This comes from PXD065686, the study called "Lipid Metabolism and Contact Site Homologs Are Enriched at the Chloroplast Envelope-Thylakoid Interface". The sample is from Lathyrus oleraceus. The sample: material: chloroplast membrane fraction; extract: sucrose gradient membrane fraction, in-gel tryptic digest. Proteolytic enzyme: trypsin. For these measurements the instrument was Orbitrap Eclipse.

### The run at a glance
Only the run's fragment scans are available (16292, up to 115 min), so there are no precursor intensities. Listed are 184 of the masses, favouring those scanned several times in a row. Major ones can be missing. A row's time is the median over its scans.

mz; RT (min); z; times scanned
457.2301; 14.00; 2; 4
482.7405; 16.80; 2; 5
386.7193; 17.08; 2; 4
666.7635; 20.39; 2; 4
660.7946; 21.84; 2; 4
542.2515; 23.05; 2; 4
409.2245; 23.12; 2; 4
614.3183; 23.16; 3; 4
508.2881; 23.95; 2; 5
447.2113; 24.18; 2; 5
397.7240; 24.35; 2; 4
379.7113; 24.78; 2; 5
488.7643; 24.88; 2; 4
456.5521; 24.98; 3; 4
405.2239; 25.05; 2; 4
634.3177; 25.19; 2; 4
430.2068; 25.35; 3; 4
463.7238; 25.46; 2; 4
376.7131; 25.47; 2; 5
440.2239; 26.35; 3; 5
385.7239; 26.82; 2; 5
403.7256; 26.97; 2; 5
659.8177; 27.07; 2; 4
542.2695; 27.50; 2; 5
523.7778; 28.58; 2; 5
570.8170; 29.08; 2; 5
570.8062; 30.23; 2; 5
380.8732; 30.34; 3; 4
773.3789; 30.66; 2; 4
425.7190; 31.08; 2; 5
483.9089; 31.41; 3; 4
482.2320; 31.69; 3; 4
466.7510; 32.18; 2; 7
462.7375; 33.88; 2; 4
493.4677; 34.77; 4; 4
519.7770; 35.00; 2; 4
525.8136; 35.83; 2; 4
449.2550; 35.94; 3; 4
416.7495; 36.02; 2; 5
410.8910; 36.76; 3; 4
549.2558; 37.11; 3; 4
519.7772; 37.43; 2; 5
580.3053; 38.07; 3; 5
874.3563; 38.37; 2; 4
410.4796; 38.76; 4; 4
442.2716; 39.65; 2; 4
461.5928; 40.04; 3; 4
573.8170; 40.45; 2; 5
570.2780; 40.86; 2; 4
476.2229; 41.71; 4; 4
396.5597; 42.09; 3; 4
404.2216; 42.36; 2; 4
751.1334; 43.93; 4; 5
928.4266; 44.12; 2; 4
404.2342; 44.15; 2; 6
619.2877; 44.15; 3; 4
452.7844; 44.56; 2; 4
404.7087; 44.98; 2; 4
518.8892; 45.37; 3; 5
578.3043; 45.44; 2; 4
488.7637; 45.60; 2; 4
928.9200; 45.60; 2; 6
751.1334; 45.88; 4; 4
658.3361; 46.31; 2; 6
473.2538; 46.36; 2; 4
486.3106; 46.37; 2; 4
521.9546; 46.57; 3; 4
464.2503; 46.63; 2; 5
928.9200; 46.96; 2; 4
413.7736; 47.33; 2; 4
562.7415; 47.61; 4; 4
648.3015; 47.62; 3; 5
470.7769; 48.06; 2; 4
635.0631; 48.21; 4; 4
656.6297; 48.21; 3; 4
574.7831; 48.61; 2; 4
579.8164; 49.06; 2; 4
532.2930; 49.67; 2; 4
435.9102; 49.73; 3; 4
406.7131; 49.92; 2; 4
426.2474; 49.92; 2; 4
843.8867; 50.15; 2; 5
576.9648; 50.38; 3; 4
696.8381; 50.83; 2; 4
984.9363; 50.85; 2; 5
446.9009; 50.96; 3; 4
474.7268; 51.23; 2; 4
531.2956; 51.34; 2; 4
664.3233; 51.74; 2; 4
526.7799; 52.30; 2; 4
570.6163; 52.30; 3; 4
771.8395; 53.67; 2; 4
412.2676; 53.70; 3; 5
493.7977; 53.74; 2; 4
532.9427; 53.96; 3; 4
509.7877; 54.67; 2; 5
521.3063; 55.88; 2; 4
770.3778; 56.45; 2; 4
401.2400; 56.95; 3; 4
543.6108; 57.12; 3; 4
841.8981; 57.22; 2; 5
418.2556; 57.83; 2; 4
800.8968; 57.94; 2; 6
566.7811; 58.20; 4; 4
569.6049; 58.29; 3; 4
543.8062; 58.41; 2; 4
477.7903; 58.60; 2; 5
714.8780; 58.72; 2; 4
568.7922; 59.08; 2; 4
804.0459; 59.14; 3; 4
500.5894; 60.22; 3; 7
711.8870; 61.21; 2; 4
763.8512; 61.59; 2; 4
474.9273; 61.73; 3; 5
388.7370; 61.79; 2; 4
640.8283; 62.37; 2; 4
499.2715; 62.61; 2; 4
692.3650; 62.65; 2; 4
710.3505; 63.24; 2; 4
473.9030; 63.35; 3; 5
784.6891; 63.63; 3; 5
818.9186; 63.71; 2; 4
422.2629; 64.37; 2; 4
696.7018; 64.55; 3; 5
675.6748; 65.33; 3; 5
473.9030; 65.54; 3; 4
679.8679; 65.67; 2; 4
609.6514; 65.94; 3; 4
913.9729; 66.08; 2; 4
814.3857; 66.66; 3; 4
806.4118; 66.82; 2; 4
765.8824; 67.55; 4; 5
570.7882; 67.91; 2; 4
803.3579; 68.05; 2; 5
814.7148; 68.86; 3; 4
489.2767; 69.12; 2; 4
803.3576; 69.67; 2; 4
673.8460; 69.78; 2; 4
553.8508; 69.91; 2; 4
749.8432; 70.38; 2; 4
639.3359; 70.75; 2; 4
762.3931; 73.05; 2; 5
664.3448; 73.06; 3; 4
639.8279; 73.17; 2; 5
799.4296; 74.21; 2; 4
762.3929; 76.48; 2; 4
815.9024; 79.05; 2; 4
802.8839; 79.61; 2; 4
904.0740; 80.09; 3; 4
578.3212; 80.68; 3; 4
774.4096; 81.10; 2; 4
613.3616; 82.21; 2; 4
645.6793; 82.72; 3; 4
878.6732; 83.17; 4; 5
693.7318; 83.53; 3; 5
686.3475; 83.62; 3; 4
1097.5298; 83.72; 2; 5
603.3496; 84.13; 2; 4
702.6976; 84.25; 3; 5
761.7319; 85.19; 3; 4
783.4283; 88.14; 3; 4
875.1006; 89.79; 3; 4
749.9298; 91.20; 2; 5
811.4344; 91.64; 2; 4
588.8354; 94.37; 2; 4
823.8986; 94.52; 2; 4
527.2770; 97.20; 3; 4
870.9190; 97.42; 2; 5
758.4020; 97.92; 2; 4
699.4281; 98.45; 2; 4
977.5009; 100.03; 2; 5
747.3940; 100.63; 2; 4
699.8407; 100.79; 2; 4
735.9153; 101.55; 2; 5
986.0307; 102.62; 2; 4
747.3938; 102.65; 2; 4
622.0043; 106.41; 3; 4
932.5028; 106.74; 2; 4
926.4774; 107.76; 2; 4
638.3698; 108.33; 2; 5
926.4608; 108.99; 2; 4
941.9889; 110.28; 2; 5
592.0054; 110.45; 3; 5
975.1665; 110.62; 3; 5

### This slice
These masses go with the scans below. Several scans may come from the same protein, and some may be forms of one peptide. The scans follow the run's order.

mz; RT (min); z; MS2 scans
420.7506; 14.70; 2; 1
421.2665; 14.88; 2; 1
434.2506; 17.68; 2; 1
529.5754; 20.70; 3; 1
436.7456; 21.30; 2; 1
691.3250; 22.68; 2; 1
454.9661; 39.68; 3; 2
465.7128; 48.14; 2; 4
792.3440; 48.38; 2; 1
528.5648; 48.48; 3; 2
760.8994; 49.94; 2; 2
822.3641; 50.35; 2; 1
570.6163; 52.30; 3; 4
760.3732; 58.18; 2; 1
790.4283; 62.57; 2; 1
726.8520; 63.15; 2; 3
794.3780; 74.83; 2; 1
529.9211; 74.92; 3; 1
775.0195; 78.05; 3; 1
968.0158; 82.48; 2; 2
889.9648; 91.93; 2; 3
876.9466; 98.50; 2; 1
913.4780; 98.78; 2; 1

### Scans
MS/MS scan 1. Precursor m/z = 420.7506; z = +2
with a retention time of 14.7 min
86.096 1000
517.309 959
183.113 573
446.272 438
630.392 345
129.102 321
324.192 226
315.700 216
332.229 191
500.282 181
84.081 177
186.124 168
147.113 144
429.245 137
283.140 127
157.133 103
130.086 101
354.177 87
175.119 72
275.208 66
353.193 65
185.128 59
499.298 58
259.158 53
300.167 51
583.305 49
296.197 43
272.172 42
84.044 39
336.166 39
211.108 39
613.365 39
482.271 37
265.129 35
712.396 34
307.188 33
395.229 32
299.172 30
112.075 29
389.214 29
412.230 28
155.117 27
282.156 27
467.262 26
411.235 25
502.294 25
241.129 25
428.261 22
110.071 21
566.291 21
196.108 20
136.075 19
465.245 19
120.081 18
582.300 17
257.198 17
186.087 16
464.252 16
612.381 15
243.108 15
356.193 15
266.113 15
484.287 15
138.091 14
Call: [Gln->pyro-Glu]-QVLANGKK [almost certain, 99%]
Ion assignments: 147.113 -> y_1; 275.208 -> y_2; 332.229 -> y_3; 446.272 -> y_4; 517.309 -> y_5; 259.158 -> y_5^2+; 630.392 -> y_6; 315.700 -> y_6^2+; 211.108 -> b_2; 324.192 -> b_3; 395.229 -> b_4; 566.291 -> b_6; 129.102 -> y_1-18; 130.086 -> y_1-17; 257.198 -> y_2-18; 428.261 -> y_4-18; 429.245 -> y_4-17; 500.282 -> y_5-17; 613.365 -> y_6-17; 307.188 -> y_6-17^2+; 84.044 -> a_1; 183.113 -> a_2; 296.197 -> a_3; 157.133 -> internal LA-28; 185.128 -> internal LA; 186.087 -> internal AN; 186.124 -> internal GK; 243.108 -> internal ANG; 299.172 -> internal LAN; 300.167 -> internal NGK; 356.193 -> internal LANG; 84.081 -> immonium K-17; 86.096 -> immonium L/I

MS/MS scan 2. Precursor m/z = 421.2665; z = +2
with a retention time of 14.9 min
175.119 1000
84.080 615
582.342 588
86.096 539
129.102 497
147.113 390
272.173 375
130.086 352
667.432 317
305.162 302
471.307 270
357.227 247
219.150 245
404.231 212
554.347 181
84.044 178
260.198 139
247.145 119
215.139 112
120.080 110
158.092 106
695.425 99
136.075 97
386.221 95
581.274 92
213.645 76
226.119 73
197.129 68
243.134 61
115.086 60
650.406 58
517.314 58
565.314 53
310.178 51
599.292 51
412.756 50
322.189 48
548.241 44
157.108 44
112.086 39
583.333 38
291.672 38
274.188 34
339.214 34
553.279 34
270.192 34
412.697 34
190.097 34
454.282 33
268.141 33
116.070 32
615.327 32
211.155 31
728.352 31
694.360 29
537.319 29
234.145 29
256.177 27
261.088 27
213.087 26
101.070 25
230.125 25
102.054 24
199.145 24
Call: RLSPQIK [highly likely, 95%]
Ion assignments: 147.113 -> y_1; 260.198 -> y_2; 270.192 -> b_2; 357.227 -> b_3; 454.282 -> b_4; 582.342 -> b_5; 291.672 -> b_5^2+; 695.425 -> b_6; 129.102 -> y_1-18; 130.086 -> y_1-17; 339.214 -> b_3-18; 565.314 -> b_5-17; 554.347 -> a_5; 667.432 -> a_6; 412.756 -> precursor-17^2+; 84.044 -> immonium Q-17; 84.080 -> immonium K-17; 86.096 -> immonium L/I; 101.070 -> immonium Q; 112.086 -> immonium R-17

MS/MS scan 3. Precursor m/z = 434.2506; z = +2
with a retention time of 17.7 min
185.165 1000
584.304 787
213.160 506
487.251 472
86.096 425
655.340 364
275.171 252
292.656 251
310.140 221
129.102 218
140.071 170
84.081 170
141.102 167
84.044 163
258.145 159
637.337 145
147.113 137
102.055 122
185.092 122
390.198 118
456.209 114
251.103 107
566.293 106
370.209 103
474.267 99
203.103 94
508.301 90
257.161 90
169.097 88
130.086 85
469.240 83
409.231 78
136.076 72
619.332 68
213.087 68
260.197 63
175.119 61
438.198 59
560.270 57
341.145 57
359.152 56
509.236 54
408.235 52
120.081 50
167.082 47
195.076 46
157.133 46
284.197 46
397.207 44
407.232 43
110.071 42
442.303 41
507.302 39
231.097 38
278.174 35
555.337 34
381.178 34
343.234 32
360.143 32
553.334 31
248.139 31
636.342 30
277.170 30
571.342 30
Call: VLAPPN[Deamidated]QK [almost certain, 99%]
Ion assignments: 147.113 -> y_1; 275.171 -> y_2; 390.198 -> y_3; 487.251 -> y_4; 584.304 -> y_5; 292.656 -> y_5^2+; 655.340 -> y_6; 213.160 -> b_2; 284.197 -> b_3; 129.102 -> y_1-18; 130.086 -> y_1-17; 257.161 -> y_2-18; 258.145 -> y_2-17; 469.240 -> y_4-18; 185.165 -> a_2; 141.102 -> internal AP-28; 169.097 -> internal AP; 185.092 -> internal PN[Deamidated]-28; 213.087 -> internal PN[Deamidated]; 310.140 -> internal PPN[Deamidated]; 341.145 -> internal PN[Deamidated]Q; 381.178 -> internal APPN[Deamidated]; 438.198 -> internal PPN[Deamidated]Q; 84.044 -> immonium Q-17; 84.081 -> immonium K-17; 86.096 -> immonium L/I

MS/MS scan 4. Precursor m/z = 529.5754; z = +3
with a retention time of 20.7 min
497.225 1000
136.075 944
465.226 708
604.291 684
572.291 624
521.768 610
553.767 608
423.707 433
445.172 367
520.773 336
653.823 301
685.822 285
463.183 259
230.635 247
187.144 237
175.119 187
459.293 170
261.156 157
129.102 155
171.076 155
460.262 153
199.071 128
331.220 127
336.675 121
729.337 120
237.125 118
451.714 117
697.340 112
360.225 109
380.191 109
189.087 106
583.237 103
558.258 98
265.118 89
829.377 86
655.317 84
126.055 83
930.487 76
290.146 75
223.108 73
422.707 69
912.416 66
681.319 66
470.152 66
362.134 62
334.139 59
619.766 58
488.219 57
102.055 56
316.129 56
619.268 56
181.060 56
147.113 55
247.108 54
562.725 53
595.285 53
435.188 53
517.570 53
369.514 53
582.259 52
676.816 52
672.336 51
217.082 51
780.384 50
Call: ESYTIM[Oxidation]SSPDERR [almost certain, 99%]
Ion assignments: 175.119 -> y_1; 331.220 -> y_2; 460.262 -> y_3; 230.635 -> y_3^2+; 672.336 -> y_5; 336.675 -> y_5^2+; 380.191 -> y_6^2+; 423.707 -> y_7^2+; 497.225 -> y_8^2+; 553.767 -> y_9^2+; 604.291 -> y_10^2+; 685.822 -> y_11^2+; 729.337 -> y_12^2+; 217.082 -> b_2; 558.258 -> y_4-17; 655.317 -> y_5-17; 829.377 -> y_7-17; 465.226 -> y_8-64^2+; 488.219 -> y_8-18^2+; 521.768 -> y_9-64^2+; 572.291 -> y_10-64^2+; 595.285 -> y_10-18^2+; 653.823 -> y_11-64^2+; 676.816 -> y_11-18^2+; 697.340 -> y_12-64^2+; 199.071 -> b_2-18; 362.134 -> b_3-18; 463.183 -> b_4-18; 102.055 -> a_1; 189.087 -> a_2; 237.125 -> internal YT-28; 247.108 -> internal YT-18; 265.118 -> internal YT; 435.188 -> internal IM[Oxidation]SS; 136.075 -> immonium Y

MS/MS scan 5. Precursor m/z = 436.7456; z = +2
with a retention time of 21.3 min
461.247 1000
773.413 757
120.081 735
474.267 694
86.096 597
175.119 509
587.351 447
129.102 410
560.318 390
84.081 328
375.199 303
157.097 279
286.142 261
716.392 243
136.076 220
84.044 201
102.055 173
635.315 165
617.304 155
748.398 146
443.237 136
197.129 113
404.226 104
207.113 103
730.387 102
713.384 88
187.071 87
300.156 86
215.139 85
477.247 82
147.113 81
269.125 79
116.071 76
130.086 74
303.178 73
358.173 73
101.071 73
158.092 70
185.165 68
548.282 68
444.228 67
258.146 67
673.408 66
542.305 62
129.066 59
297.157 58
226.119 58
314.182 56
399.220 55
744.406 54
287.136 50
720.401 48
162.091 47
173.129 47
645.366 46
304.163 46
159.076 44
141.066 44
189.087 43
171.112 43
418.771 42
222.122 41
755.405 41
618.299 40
Call: VGEIVAER [almost certain, 99%]
Ion assignments: 175.119 -> y_1; 304.163 -> y_2; 375.199 -> y_3; 474.267 -> y_4; 587.351 -> y_5; 716.392 -> y_6; 773.413 -> y_7; 157.097 -> b_2; 286.142 -> b_3; 399.220 -> b_4; 158.092 -> y_1-17; 287.136 -> y_2-17; 358.173 -> y_3-17; 755.405 -> y_7-18; 129.102 -> a_2; 258.146 -> a_3; 159.076 -> internal GE-28; 171.112 -> internal VA; 187.071 -> internal GE; 300.156 -> internal GEI; 84.044 -> immonium E-18; 86.096 -> immonium L/I; 102.055 -> immonium E

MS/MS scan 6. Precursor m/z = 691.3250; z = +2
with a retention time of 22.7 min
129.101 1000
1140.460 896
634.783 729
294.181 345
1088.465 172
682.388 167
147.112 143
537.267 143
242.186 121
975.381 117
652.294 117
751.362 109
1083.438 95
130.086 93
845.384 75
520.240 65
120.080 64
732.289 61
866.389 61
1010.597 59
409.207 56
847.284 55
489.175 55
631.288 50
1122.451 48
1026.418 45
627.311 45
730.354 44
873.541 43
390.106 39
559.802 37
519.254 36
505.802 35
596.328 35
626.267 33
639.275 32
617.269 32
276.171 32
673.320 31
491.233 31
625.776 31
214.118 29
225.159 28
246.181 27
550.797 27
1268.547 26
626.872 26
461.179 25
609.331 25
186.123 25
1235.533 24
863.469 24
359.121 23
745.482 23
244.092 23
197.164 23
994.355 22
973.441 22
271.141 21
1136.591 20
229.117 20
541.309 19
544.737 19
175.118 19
Call: IKGGC[Carbamidomethyl]DVDQDFK [almost certain, 99%]
Ion assignments: 147.112 -> y_1; 294.181 -> y_2; 409.207 -> y_3; 537.267 -> y_4; 652.294 -> y_5; 751.362 -> y_6; 866.389 -> y_7; 1026.418 -> y_8; 1083.438 -> y_9; 1140.460 -> y_10; 1268.547 -> y_11; 634.783 -> y_11^2+; 242.186 -> b_2; 631.288 -> b_6; 730.354 -> b_7; 845.384 -> b_8; 973.441 -> b_9; 1088.465 -> b_10; 544.737 -> b_10^2+; 1235.533 -> b_11; 129.101 -> y_1-18; 130.086 -> y_1-17; 276.171 -> y_2-18; 519.254 -> y_4-18; 520.240 -> y_4-17; 1122.451 -> y_10-18; 625.776 -> y_11-18^2+; 626.267 -> y_11-17^2+; 225.159 -> b_2-17; 186.123 -> internal KG; 244.092 -> internal DQ; 359.121 -> internal DQD; 390.106 -> internal GGC[Carbamidomethyl]D; 120.080 -> immonium F

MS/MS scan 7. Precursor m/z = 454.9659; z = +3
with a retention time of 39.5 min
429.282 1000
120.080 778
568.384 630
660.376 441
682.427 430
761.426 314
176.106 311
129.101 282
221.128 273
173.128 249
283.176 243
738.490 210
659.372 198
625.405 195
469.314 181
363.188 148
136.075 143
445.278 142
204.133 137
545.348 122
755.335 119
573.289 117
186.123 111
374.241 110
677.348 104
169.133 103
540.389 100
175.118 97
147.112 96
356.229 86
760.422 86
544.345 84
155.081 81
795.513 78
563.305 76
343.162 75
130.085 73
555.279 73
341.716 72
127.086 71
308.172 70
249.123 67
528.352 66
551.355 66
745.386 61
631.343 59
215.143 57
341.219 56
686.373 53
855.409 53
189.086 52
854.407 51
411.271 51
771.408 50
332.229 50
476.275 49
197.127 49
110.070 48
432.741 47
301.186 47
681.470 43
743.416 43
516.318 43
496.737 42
Call: KNILVIGPVPGKK [almost certain, 98%]
Ion assignments: 147.112 -> y_1; 332.229 -> y_3; 429.282 -> y_4; 215.143 -> y_4^2+; 528.352 -> y_5; 625.405 -> y_6; 682.427 -> y_7; 341.716 -> y_7^2+; 795.513 -> y_8; 356.229 -> b_3; 469.314 -> b_4; 568.384 -> b_5; 681.470 -> b_6; 738.490 -> b_7; 129.101 -> y_1-18; 130.085 -> y_1-17; 411.271 -> y_4-18; 551.355 -> b_5-17; 540.389 -> a_5; 283.176 -> internal PGK; 341.219 -> internal NIL
Probable second peptide in the scan: FTDVAGLGK (2+), giving 204.133 -> y_2; 249.123 -> b_2; 374.241 -> y_4; 445.278 -> y_5; 544.345 -> y_6; 659.372 -> y_7; 760.422 -> y_8

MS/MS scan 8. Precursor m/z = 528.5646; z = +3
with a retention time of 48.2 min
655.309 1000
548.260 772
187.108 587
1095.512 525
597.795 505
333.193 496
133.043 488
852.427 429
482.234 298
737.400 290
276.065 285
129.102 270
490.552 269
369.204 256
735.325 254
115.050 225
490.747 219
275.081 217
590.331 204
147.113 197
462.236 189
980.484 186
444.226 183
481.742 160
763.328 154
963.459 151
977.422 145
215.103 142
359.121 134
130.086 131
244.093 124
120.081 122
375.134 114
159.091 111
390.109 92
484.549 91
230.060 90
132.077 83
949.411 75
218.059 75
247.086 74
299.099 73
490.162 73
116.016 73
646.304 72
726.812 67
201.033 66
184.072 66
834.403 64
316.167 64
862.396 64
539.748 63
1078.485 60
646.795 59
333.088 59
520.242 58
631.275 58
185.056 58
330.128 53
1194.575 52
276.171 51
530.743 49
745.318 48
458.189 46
Call: GGC[Carbamidomethyl]DVDQDFKEWK [almost certain, 99%]
Ion assignments: 147.113 -> y_1; 333.193 -> y_2; 462.236 -> y_3; 590.331 -> y_4; 737.400 -> y_5; 369.204 -> y_5^2+; 852.427 -> y_6; 980.484 -> y_7; 490.747 -> y_7^2+; 1095.512 -> y_8; 548.260 -> y_8^2+; 1194.575 -> y_9; 597.795 -> y_9^2+; 655.309 -> y_10^2+; 735.325 -> y_11^2+; 490.552 -> y_11^3+; 115.050 -> b_2; 275.081 -> b_3; 390.109 -> b_4; 129.102 -> y_1-18; 130.086 -> y_1-17; 316.167 -> y_2-17; 444.226 -> y_3-18; 963.459 -> y_7-17; 481.742 -> y_7-18^2+; 482.234 -> y_7-17^2+; 1078.485 -> y_8-17; 539.748 -> y_8-17^2+; 646.304 -> y_10-18^2+; 646.795 -> y_10-17^2+; 726.812 -> y_11-17^2+; 247.086 -> a_3; 187.108 -> internal DV-28; 215.103 -> internal DV; 218.059 -> internal GC[Carbamidomethyl]; 244.093 -> internal DQ; 276.065 -> internal C[Carbamidomethyl]D; 276.171 -> internal FK; 330.128 -> internal DVD; 333.088 -> internal GC[Carbamidomethyl]D; 359.121 -> internal DQD; 375.134 -> internal C[Carbamidomethyl]DV; 458.189 -> internal DVDQ; 490.162 -> internal C[Carbamidomethyl]DVD; 520.242 -> internal DFKE; 120.081 -> immonium F; 133.043 -> immonium C(cam); 159.091 -> immonium W

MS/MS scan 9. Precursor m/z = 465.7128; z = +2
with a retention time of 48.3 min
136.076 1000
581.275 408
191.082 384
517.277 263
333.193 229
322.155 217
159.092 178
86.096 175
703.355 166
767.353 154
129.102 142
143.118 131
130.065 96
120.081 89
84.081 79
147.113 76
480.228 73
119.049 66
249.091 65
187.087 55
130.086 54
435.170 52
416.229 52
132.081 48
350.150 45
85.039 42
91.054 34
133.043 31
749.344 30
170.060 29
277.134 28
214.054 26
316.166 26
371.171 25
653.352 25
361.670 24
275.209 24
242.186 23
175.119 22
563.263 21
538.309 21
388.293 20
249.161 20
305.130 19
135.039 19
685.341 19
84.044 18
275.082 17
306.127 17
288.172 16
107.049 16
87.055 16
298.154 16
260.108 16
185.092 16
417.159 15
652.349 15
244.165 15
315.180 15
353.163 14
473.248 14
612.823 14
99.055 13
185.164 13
Call: unassigned

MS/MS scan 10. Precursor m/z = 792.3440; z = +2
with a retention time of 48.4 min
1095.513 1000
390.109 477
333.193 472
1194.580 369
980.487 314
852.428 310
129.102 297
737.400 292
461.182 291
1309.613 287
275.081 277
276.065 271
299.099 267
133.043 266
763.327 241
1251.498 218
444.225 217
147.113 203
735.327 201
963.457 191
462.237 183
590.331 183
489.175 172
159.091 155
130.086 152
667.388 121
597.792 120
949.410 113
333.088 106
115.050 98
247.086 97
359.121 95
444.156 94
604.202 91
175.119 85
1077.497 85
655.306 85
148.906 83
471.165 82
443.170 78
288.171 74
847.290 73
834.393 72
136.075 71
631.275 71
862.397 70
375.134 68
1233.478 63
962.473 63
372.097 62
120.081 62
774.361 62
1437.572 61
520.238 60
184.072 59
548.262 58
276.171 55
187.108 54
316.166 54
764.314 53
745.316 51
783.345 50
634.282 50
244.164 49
The same neutral mass as scan 8, at another charge and at about the same time. The peaks in common include that scan's y_6, y_7, y_8, y_8^2+, y_9, y_9^2+, y_10^2+ and y_11^2+.
Call: GGC[Carbamidomethyl]DVDQDFKEWK [almost certain, 99%]
Ion assignments: 147.113 -> y_1; 333.193 -> y_2; 462.237 -> y_3; 590.331 -> y_4; 737.400 -> y_5; 852.428 -> y_6; 980.487 -> y_7; 1095.513 -> y_8; 548.262 -> y_8^2+; 1194.580 -> y_9; 597.792 -> y_9^2+; 1309.613 -> y_10; 655.306 -> y_10^2+; 735.327 -> y_11^2+; 115.050 -> b_2; 275.081 -> b_3; 390.109 -> b_4; 489.175 -> b_5; 604.202 -> b_6; 847.290 -> b_8; 1251.498 -> b_11; 1437.572 -> b_12; 129.102 -> y_1-18; 130.086 -> y_1-17; 316.166 -> y_2-17; 444.225 -> y_3-18; 962.473 -> y_7-18; 963.457 -> y_7-17; 1077.497 -> y_8-18; 372.097 -> b_4-18; 471.165 -> b_5-18; 1233.478 -> b_11-18; 247.086 -> a_3; 461.182 -> a_5; 783.345 -> precursor-18^2+; 276.065 -> internal C[Carbamidomethyl]D; 276.171 -> internal FK; 333.088 -> internal GC[Carbamidomethyl]D; 359.121 -> internal DQD; 375.134 -> internal C[Carbamidomethyl]DV; 520.238 -> internal DFKE; 120.081 -> immonium F; 133.043 -> immonium C(cam); 159.091 -> immonium W

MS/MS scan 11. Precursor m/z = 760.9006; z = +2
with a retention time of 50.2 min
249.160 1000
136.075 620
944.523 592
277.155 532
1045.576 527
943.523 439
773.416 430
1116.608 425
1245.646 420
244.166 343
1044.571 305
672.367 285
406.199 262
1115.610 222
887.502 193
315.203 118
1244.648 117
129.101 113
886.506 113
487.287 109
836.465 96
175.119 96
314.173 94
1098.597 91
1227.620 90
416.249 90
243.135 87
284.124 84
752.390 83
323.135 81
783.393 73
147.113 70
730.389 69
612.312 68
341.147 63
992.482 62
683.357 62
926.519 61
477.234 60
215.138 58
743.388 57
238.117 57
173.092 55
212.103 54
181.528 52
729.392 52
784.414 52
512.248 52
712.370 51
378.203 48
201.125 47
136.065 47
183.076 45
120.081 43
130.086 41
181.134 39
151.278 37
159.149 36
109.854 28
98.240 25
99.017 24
Call: YLEATGLTGQATAPK [almost certain, 99%]
Ion assignments: 147.113 -> y_1; 244.166 -> y_2; 315.203 -> y_3; 416.249 -> y_4; 487.287 -> y_5; 672.367 -> y_7; 773.416 -> y_8; 886.506 -> y_9; 943.523 -> y_10; 1044.571 -> y_11; 1115.610 -> y_12; 1244.648 -> y_13; 277.155 -> b_2; 406.199 -> b_3; 477.234 -> b_4; 129.101 -> y_1-18; 130.086 -> y_1-17; 1227.620 -> y_13-17; 249.160 -> a_2; 378.203 -> a_3; 752.390 -> precursor-17^2+; 173.092 -> internal AT; 215.138 -> internal LT; 243.135 -> internal LE; 314.173 -> internal LEA; 136.075 -> immonium Y

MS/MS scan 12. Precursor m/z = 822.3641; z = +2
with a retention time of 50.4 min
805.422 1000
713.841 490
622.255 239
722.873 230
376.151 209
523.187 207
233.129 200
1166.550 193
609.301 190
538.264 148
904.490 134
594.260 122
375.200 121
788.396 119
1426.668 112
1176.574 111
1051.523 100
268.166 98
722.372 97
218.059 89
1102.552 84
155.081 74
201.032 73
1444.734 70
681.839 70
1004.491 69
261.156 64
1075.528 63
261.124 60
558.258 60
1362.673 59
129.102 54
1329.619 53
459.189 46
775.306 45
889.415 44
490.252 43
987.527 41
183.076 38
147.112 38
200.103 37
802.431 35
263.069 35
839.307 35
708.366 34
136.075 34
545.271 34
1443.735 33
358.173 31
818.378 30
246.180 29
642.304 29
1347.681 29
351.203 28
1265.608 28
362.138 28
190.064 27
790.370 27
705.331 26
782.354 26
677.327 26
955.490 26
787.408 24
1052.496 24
Call: GC[Carbamidomethyl]PYDM[Oxidation]VPVAYNNK [almost certain, 99%]
Ion assignments: 147.112 -> y_1; 261.156 -> y_2; 375.200 -> y_3; 538.264 -> y_4; 609.301 -> y_5; 708.366 -> y_6; 805.422 -> y_7; 904.490 -> y_8; 1051.523 -> y_9; 1166.550 -> y_10; 1329.619 -> y_11; 1426.668 -> y_12; 713.841 -> y_12^2+; 218.059 -> b_2; 839.307 -> b_7; 129.102 -> y_1-18; 358.173 -> y_3-17; 788.396 -> y_7-17; 987.527 -> y_9-64; 1102.552 -> y_10-64; 1362.673 -> y_12-64; 681.839 -> y_12-64^2+; 705.331 -> y_12-17^2+; 775.306 -> b_7-64; 190.064 -> a_2; 790.370 -> precursor-64^2+; 233.129 -> internal PY-28; 261.124 -> internal PY; 263.069 -> internal DM[Oxidation]; 268.166 -> internal PVA; 362.138 -> internal DM[Oxidation]V; 376.151 -> internal PYD; 459.189 -> internal DM[Oxidation]VP; 523.187 -> internal PYDM[Oxidation]; 545.271 -> internal PVAYN; 622.255 -> internal PYDM[Oxidation]V; 136.075 -> immonium Y

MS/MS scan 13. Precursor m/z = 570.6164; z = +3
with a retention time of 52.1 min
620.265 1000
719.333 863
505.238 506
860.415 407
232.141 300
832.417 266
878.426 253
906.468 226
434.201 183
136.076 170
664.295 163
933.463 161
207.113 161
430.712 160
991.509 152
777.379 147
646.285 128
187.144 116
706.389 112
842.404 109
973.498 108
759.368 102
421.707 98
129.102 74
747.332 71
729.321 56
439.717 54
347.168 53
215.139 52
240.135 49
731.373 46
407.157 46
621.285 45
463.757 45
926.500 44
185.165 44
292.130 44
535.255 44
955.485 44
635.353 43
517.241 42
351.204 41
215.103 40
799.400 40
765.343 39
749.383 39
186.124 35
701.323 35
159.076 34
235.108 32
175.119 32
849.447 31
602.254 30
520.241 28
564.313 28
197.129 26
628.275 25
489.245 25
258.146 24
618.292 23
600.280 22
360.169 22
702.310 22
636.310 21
Call: EKGGYEITIVDASDGR [almost certain, 99%]
Ion assignments: 175.119 -> y_1; 232.141 -> y_2; 347.168 -> y_3; 434.201 -> y_4; 505.238 -> y_5; 620.265 -> y_6; 719.333 -> y_7; 360.169 -> y_7^2+; 832.417 -> y_8; 933.463 -> y_9; 258.146 -> b_2; 535.255 -> b_5; 664.295 -> b_6; 777.379 -> b_7; 878.426 -> b_8; 439.717 -> b_8^2+; 991.509 -> b_9; 602.254 -> y_6-18; 701.323 -> y_7-18; 702.310 -> y_7-17; 240.135 -> b_2-18; 517.241 -> b_5-18; 646.285 -> b_6-18; 759.368 -> b_7-18; 860.415 -> b_8-18; 430.712 -> b_8-18^2+; 973.498 -> b_9-18; 749.383 -> a_7; 159.076 -> internal AS; 186.124 -> internal KG; 187.144 -> internal IT-28; 197.129 -> internal IT-18; 215.103 -> internal VD; 215.139 -> internal IT; 407.157 -> internal GGYE; 136.076 -> immonium Y

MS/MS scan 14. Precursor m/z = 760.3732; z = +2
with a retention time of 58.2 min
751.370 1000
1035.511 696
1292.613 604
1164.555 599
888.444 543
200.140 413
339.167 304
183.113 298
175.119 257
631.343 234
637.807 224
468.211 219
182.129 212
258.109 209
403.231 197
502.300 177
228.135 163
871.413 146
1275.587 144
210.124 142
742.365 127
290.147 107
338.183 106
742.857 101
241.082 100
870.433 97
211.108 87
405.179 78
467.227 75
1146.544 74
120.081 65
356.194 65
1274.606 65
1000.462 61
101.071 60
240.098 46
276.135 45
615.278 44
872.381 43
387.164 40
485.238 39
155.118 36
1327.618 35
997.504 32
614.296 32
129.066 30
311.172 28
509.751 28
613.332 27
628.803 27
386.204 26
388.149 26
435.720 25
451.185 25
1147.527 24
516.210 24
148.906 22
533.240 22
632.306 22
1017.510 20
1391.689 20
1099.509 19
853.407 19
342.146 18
Call: QVQEFQEEVLDR [almost certain, 99%]
Ion assignments: 175.119 -> y_1; 290.147 -> y_2; 403.231 -> y_3; 502.300 -> y_4; 631.343 -> y_5; 888.444 -> y_7; 1035.511 -> y_8; 1164.555 -> y_9; 1292.613 -> y_10; 1391.689 -> y_11; 228.135 -> b_2; 356.194 -> b_3; 485.238 -> b_4; 632.306 -> b_5; 386.204 -> y_3-17; 613.332 -> y_5-18; 870.433 -> y_7-18; 871.413 -> y_7-17; 435.720 -> y_7-18^2+; 1017.510 -> y_8-18; 509.751 -> y_8-17^2+; 1146.544 -> y_9-18; 1147.527 -> y_9-17; 1274.606 -> y_10-18; 1275.587 -> y_10-17; 637.807 -> y_10-18^2+; 210.124 -> b_2-18; 211.108 -> b_2-17; 338.183 -> b_3-18; 339.167 -> b_3-17; 467.227 -> b_4-18; 468.211 -> b_4-17; 614.296 -> b_5-18; 615.278 -> b_5-17; 872.381 -> b_7-17; 1099.509 -> b_9-18; 1327.618 -> b_11-18; 101.071 -> a_1; 200.140 -> a_2; 751.370 -> precursor-18^2+; 240.098 -> internal QE-18; 258.109 -> internal QE; 276.135 -> internal FQ; 387.164 -> internal QEF-18; 405.179 -> internal QEF; 533.240 -> internal QEFQ; 120.081 -> immonium F

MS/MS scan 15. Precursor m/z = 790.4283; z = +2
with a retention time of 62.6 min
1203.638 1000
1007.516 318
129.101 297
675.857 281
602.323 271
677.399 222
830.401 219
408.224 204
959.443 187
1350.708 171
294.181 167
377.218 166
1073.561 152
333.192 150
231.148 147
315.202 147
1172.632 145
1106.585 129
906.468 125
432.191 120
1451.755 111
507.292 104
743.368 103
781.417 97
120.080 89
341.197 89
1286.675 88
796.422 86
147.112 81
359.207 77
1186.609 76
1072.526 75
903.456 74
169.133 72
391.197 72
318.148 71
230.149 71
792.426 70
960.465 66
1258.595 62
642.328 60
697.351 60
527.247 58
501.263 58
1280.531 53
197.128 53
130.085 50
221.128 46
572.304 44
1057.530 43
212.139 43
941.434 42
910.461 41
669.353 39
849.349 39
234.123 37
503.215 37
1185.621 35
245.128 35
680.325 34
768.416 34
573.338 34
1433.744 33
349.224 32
Call: KTFPVTNDGLVNFK [almost certain, 99%]
Ion assignments: 147.112 -> y_1; 294.181 -> y_2; 408.224 -> y_3; 507.292 -> y_4; 677.399 -> y_6; 792.426 -> y_7; 906.468 -> y_8; 1007.516 -> y_9; 1106.585 -> y_10; 1203.638 -> y_11; 602.323 -> y_11^2+; 1350.708 -> y_12; 675.857 -> y_12^2+; 1451.755 -> y_13; 230.149 -> b_2; 377.218 -> b_3; 573.338 -> b_5; 903.456 -> b_8; 1073.561 -> b_10; 1172.632 -> b_11; 1286.675 -> b_12; 1433.744 -> b_13; 129.101 -> y_1-18; 130.085 -> y_1-17; 391.197 -> y_3-17; 1185.621 -> y_11-18; 1186.609 -> y_11-17; 212.139 -> b_2-18; 359.207 -> b_3-18; 349.224 -> a_3; 781.417 -> precursor-18^2+; 169.133 -> internal PV-28; 197.128 -> internal PV; 245.128 -> internal FP; 527.247 -> internal PVTND; 120.080 -> immonium F

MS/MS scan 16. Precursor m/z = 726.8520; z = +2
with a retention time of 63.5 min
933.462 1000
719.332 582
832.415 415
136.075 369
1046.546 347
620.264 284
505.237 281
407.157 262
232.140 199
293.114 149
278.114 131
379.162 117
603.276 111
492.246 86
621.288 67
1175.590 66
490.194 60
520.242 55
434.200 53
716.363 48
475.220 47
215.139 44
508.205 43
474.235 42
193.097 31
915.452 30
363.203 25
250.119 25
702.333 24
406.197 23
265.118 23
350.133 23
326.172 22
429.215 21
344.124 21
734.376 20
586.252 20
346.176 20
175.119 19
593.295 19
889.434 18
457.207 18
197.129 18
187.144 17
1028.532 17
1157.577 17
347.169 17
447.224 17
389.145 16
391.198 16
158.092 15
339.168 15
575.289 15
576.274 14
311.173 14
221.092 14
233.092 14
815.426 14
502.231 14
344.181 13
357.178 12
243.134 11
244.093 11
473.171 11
Compared with scan 13, this peptide measures about 257.14 Da lighter. Recurring here: that scan's y_2, y_3, y_4, y_5, y_6, y_7, y_8 and y_9. Shifted by that mass: that scan's b_5 to 278.114 (b_3 here), b_6 to 407.157 (b_4 here), b_7 to 520.242 (b_5 here), b_8 to 621.288 (b_6 here), b_9 to 734.376 (b_7 here).
Call: GGYEITIVDASDGR [almost certain, 99%]
Ion assignments: 175.119 -> y_1; 232.140 -> y_2; 347.169 -> y_3; 434.200 -> y_4; 505.237 -> y_5; 620.264 -> y_6; 719.332 -> y_7; 832.415 -> y_8; 933.462 -> y_9; 1046.546 -> y_10; 1175.590 -> y_11; 278.114 -> b_3; 407.157 -> b_4; 520.242 -> b_5; 621.288 -> b_6; 734.376 -> b_7; 158.092 -> y_1-17; 915.452 -> y_9-18; 1028.532 -> y_10-18; 1157.577 -> y_11-18; 389.145 -> b_4-18; 502.231 -> b_5-18; 603.276 -> b_6-18; 716.363 -> b_7-18; 815.426 -> b_8-18; 250.119 -> a_3; 379.162 -> a_4; 492.246 -> a_5; 593.295 -> a_6; 187.144 -> internal IT-28; 193.097 -> internal GY-28; 197.129 -> internal IT-18; 215.139 -> internal IT; 221.092 -> internal GY; 243.134 -> internal EI; 265.118 -> internal YE-28; 293.114 -> internal YE; 326.172 -> internal EIT-18; 344.181 -> internal EIT; 350.133 -> internal GYE; 406.197 -> internal YEI; 136.075 -> immonium Y

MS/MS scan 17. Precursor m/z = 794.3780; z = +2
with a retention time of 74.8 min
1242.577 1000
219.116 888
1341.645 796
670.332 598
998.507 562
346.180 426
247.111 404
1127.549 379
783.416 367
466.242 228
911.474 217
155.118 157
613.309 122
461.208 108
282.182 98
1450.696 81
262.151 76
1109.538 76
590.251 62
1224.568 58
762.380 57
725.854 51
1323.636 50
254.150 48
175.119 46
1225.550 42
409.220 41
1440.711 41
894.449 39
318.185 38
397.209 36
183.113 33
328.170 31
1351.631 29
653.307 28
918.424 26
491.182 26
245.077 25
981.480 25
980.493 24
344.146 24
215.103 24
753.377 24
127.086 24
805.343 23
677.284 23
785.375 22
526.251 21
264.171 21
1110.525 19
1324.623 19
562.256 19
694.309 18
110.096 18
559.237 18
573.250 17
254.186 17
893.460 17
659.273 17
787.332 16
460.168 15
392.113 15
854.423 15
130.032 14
Call: M[Oxidation]VVDESQLGFGFSR [almost certain, 99%]
Ion assignments: 175.119 -> y_1; 262.151 -> y_2; 409.220 -> y_3; 466.242 -> y_4; 613.309 -> y_5; 670.332 -> y_6; 783.416 -> y_7; 911.474 -> y_8; 998.507 -> y_9; 1127.549 -> y_10; 1242.577 -> y_11; 1341.645 -> y_12; 1440.711 -> y_13; 247.111 -> b_2; 346.180 -> b_3; 461.208 -> b_4; 590.251 -> b_5; 677.284 -> b_6; 805.343 -> b_7; 918.424 -> b_8; 653.307 -> y_6-17; 893.460 -> y_8-18; 894.449 -> y_8-17; 980.493 -> y_9-18; 981.480 -> y_9-17; 1109.538 -> y_10-18; 1110.525 -> y_10-17; 1224.568 -> y_11-18; 1225.550 -> y_11-17; 1323.636 -> y_12-18; 1324.623 -> y_12-17; 183.113 -> b_2-64; 282.182 -> b_3-64; 328.170 -> b_3-18; 397.209 -> b_4-64; 526.251 -> b_5-64; 659.273 -> b_6-18; 787.332 -> b_7-18; 854.423 -> b_8-64; 219.116 -> a_2; 318.185 -> a_3; 562.256 -> a_5; 762.380 -> precursor-64^2+; 785.375 -> precursor-18^2+; 215.103 -> internal VD; 245.077 -> internal DE; 344.146 -> internal VDE; 460.168 -> internal DESQ

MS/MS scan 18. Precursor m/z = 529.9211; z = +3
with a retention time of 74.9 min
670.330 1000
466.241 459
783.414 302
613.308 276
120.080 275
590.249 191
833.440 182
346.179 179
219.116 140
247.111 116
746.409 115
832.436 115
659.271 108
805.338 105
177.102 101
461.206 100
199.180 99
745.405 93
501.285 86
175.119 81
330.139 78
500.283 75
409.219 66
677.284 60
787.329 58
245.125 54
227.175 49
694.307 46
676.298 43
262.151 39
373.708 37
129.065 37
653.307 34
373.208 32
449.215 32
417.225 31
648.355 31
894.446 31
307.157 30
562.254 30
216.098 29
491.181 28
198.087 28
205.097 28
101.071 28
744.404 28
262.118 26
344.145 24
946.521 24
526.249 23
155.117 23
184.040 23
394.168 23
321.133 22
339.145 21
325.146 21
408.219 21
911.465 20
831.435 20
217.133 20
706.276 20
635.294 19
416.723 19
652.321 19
Same neutral mass as scan 17, in a different charge state and at about the same time. Shared peaks include that scan's y_1, y_2, y_3, y_4, y_5, y_6, y_7 and y_8.
Call: M[Oxidation]VVDESQLGFGFSR [almost certain, 99%]
Ion assignments: 175.119 -> y_1; 262.151 -> y_2; 409.219 -> y_3; 466.241 -> y_4; 613.308 -> y_5; 307.157 -> y_5^2+; 670.330 -> y_6; 783.414 -> y_7; 911.465 -> y_8; 247.111 -> b_2; 346.179 -> b_3; 461.206 -> b_4; 590.249 -> b_5; 677.284 -> b_6; 805.338 -> b_7; 245.125 -> y_2-17; 449.215 -> y_4-17; 652.321 -> y_6-18; 653.307 -> y_6-17; 894.446 -> y_8-17; 526.249 -> b_5-64; 659.271 -> b_6-18; 787.329 -> b_7-18; 219.116 -> a_2; 562.254 -> a_5; 177.102 -> internal GF-28; 198.087 -> internal SQ-18; 205.097 -> internal GF; 216.098 -> internal SQ; 262.118 -> internal GFG; 344.145 -> internal VDE; 101.071 -> immonium Q; 120.080 -> immonium F

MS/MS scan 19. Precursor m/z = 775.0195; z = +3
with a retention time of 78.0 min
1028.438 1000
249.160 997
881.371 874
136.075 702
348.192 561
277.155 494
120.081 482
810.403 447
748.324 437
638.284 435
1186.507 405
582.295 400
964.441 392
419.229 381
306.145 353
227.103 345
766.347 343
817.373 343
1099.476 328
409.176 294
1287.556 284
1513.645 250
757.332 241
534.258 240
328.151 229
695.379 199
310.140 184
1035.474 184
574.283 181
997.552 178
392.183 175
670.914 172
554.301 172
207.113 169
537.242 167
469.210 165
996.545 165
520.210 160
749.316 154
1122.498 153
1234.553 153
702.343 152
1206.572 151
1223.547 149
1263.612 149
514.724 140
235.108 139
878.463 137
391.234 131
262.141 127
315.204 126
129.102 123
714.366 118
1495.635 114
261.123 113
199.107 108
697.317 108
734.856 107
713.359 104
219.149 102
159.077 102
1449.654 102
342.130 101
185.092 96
Call: IYAAYIDPETSAFDQTQM[Oxidation]DK [almost certain, 99%]
Ion assignments: 262.141 -> y_2; 409.176 -> y_3; 537.242 -> y_4; 638.284 -> y_5; 766.347 -> y_6; 881.371 -> y_7; 1028.438 -> y_8; 514.724 -> y_8^2+; 1099.476 -> y_9; 1186.507 -> y_10; 1287.556 -> y_11; 1513.645 -> y_13; 757.332 -> y_13^2+; 277.155 -> b_2; 348.192 -> b_3; 419.229 -> b_4; 582.295 -> b_5; 695.379 -> b_6; 810.403 -> b_7; 129.102 -> y_1-18; 520.210 -> y_4-17; 574.283 -> y_5-64; 702.343 -> y_6-64; 748.324 -> y_6-18; 749.316 -> y_6-17; 817.373 -> y_7-64; 964.441 -> y_8-64; 1035.474 -> y_9-64; 1449.654 -> y_13-64; 1495.635 -> y_13-18; 1206.572 -> b_11-18; 249.160 -> a_2; 391.234 -> a_4; 554.301 -> a_5; 159.077 -> internal SA; 199.107 -> internal PE-28; 207.113 -> internal YA-28; 227.103 -> internal PE; 235.108 -> internal YA; 306.145 -> internal YAA; 310.140 -> internal PET-18; 328.151 -> internal PET; 342.130 -> internal DPE; 392.183 -> internal YID; 469.210 -> internal YAAY; 120.081 -> immonium F; 136.075 -> immonium Y

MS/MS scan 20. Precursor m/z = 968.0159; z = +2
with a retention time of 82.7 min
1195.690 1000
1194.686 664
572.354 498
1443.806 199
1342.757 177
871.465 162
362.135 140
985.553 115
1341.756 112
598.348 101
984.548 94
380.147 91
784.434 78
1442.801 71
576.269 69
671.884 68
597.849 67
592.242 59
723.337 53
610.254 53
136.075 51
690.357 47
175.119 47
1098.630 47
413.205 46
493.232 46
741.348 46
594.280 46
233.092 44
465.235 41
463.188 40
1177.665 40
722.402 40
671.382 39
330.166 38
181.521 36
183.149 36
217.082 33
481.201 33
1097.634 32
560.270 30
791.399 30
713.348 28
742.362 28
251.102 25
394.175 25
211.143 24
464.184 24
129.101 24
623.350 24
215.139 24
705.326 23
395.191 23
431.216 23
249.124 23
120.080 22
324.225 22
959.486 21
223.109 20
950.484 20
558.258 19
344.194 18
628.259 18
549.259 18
Call: YSEITFPILSPDPATKR [almost certain, 99%]
Ion assignments: 175.119 -> y_1; 572.354 -> y_5; 784.434 -> y_7; 871.465 -> y_8; 984.548 -> y_9; 1097.634 -> y_10; 1194.686 -> y_11; 597.849 -> y_11^2+; 1341.756 -> y_12; 671.382 -> y_12^2+; 1442.801 -> y_13; 251.102 -> b_2; 380.147 -> b_3; 493.232 -> b_4; 594.280 -> b_5; 741.348 -> b_6; 1177.665 -> y_11-17; 233.092 -> b_2-18; 362.135 -> b_3-18; 576.269 -> b_5-18; 723.337 -> b_6-18; 223.109 -> a_2; 465.235 -> a_4; 713.348 -> a_6; 183.149 -> internal PI-28; 211.143 -> internal PI; 215.139 -> internal IT; 217.082 -> internal SE; 249.124 -> internal TF; 330.166 -> internal SEI; 413.205 -> internal LSPD; 431.216 -> internal SEIT; 120.080 -> immonium F; 136.075 -> immonium Y; 985.553 -> y_9 13C; 1342.757 -> y_12 13C

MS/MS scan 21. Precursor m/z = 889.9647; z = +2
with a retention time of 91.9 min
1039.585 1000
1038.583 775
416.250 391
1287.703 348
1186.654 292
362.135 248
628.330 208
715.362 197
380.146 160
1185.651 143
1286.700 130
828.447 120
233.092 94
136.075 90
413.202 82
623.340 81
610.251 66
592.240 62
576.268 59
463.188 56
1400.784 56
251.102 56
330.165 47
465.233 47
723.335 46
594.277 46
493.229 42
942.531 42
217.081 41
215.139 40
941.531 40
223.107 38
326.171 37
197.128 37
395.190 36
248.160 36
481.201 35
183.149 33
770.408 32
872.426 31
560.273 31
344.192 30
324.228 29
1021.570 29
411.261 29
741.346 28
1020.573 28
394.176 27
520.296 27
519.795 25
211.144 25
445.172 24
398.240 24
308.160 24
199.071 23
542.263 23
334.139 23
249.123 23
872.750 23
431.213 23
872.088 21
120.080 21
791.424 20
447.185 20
Relative to scan 20, this peptide measures about 156.10 Da lighter. Recurring here: scan 20's b_2, b_3, b_4, b_5 and b_6. Shifted by that mass: scan 20's y_5 to 416.250 (y_4 here), y_7 to 628.330 (y_6 here), y_8 to 715.362 (y_7 here), y_9 to 828.447 (y_8 here), y_10 to 941.531 (y_9 here).
Call: YSEITFPILSPDPATK [almost certain, 99%]
Ion assignments: 248.160 -> y_2; 416.250 -> y_4; 628.330 -> y_6; 715.362 -> y_7; 828.447 -> y_8; 941.531 -> y_9; 1038.583 -> y_10; 519.795 -> y_10^2+; 1185.651 -> y_11; 1286.700 -> y_12; 251.102 -> b_2; 380.146 -> b_3; 493.229 -> b_4; 594.277 -> b_5; 741.346 -> b_6; 398.240 -> y_4-18; 1020.573 -> y_10-18; 233.092 -> b_2-18; 362.135 -> b_3-18; 576.268 -> b_5-18; 723.335 -> b_6-18; 223.107 -> a_2; 465.233 -> a_4; 183.149 -> internal PI-28; 197.128 -> internal IT-18; 199.071 -> internal SE-18; 211.144 -> internal PI; 215.139 -> internal IT; 217.081 -> internal SE; 249.123 -> internal TF; 324.228 -> internal PIL; 330.165 -> internal SEI; 411.261 -> internal PILS; 413.202 -> internal LSPD; 431.213 -> internal SEIT; 623.340 -> internal PILSPD; 120.080 -> immonium F; 136.075 -> immonium Y; 520.296 -> y_10^2+ 13C; 942.531 -> y_9 13C; 1021.570 -> y_10-18 13C; 1039.585 -> y_10 13C

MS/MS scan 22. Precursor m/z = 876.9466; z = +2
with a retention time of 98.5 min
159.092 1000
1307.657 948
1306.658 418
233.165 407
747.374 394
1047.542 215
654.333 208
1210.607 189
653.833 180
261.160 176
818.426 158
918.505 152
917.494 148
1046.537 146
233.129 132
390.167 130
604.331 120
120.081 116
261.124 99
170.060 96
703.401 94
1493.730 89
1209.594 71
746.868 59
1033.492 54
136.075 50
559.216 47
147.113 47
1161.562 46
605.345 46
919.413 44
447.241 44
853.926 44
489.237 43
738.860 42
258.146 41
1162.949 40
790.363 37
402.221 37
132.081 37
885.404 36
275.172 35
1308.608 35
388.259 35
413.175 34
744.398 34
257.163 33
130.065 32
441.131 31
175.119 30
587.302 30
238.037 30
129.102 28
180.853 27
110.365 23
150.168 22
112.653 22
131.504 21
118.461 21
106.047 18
Call: FIWPYEVDVSELQK [almost certain, 99%]
Ion assignments: 147.113 -> y_1; 275.172 -> y_2; 388.259 -> y_3; 604.331 -> y_5; 703.401 -> y_6; 818.426 -> y_7; 917.494 -> y_8; 1046.537 -> y_9; 1209.594 -> y_10; 1306.658 -> y_11; 653.833 -> y_11^2+; 746.868 -> y_12^2+; 261.160 -> b_2; 447.241 -> b_3; 129.102 -> y_1-18; 257.163 -> y_2-18; 258.146 -> y_2-17; 587.302 -> y_5-17; 233.165 -> a_2; 233.129 -> internal PY-28; 261.124 -> internal PY; 390.167 -> internal PYE; 489.237 -> internal PYEV; 120.081 -> immonium F; 136.075 -> immonium Y; 159.092 -> immonium W; 654.333 -> y_11^2+ 13C; 918.505 -> y_8 13C

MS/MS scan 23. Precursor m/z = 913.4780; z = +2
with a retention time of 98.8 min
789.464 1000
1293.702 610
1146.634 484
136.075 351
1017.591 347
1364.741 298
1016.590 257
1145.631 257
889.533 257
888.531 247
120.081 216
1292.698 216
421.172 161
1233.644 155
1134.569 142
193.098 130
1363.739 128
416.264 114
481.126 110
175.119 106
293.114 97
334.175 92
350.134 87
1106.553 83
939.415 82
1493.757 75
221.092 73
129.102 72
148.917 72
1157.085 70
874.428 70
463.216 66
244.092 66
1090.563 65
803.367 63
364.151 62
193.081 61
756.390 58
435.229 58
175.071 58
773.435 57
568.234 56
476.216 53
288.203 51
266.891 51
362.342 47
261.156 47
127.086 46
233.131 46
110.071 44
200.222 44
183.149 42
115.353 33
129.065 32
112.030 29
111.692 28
Call: IGYEAFEQVPYLQIR [almost certain, 99%]
Ion assignments: 175.119 -> y_1; 288.203 -> y_2; 416.264 -> y_3; 789.464 -> y_6; 888.531 -> y_7; 1016.590 -> y_8; 1145.631 -> y_9; 1292.698 -> y_10; 1363.739 -> y_11; 334.175 -> b_3; 463.216 -> b_4; 193.098 -> internal GY-28; 221.092 -> internal GY; 293.114 -> internal YE; 350.134 -> internal GYE; 364.151 -> internal YEA; 421.172 -> internal GYEA; 476.216 -> internal AFEQ; 120.081 -> immonium F; 136.075 -> immonium Y; 889.533 -> y_7 13C

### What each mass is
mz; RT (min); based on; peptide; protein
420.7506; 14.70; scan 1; [Gln->pyro-Glu]-QVLANGKK; petA
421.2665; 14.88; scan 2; RLSPQIK; petA
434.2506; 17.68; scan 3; VLAPPN[Deamidated]QK; PsbP C-terminal domain-containing protein (A0A9D4Y203)
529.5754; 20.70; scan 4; ESYTIM[Oxidation]SSPDERR; NAD(P)H-quinone oxidoreductase subunit U, chloroplastic (A0A9D4WP75)
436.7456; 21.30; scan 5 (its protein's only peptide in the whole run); VGEIVAER; Chlororespiratory reduction 41 (A0A9D4WZW6) (rests on one peptide)
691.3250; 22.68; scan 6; IKGGC[Carbamidomethyl]DVDQDFK; OEP21
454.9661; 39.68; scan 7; KNILVIGPVPGKK; petA
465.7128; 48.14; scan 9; unknown; -
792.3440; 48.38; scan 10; GGC[Carbamidomethyl]DVDQDFKEWK; OEP21
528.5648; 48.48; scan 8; GGC[Carbamidomethyl]DVDQDFKEWK; OEP21
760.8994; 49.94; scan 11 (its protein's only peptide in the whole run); YLEATGLTGQATAPK; ABC1 atypical kinase-like domain-containing protein (A0A9D4YD93) (rests on one peptide)
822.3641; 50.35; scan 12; GC[Carbamidomethyl]PYDM[Oxidation]VPVAYNNK; NAD(P)H-quinone oxidoreductase subunit U, chloroplastic (A0A9D4WP75)
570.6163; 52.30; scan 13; EKGGYEITIVDASDGR; a variant or close relative of petA
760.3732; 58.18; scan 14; QVQEFQEEVLDR; Uncharacterized protein (A0A9D4VX45)
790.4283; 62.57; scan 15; KTFPVTNDGLVNFK; OEP21
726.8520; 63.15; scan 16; GGYEITIVDASDGR; a variant or close relative of petA
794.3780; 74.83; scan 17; M[Oxidation]VVDESQLGFGFSR; Rieske domain-containing protein (A0A9D5BDL3)
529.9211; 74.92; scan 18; M[Oxidation]VVDESQLGFGFSR; Rieske domain-containing protein (A0A9D5BDL3)
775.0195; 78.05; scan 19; IYAAYIDPETSAFDQTQM[Oxidation]DK; NAD(P)H-quinone oxidoreductase subunit M, chloroplastic (A0A9D5AC36)
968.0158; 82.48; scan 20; YSEITFPILSPDPATKR; petA
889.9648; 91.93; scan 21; YSEITFPILSPDPATK; petA
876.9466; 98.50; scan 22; FIWPYEVDVSELQK; NAD(P)H-quinone oxidoreductase subunit U, chloroplastic (A0A9D4WP75)
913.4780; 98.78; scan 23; IGYEAFEQVPYLQIR; OEP21

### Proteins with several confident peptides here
- Scans 1, 2, 7, 13, 16, 20 and 21: 7 peptides of Cytochrome f (petA, P00155) or of its close relatives.
- Scans 4, 12 and 22: 3 peptides of NAD(P)H-quinone oxidoreductase subunit U, chloroplastic (KIW84_053025, A0A9D4WP75). These scans cover residues 102-115, 138-150 and 165-178 of its 215 residues.
- Scans 6, 8, 10, 15 and 23: 4 peptides of Outer envelope pore protein 21, chloroplastic (OEP21, Q9SM57). These scans cover residues 91-119 and 143-157 of its 177 residues.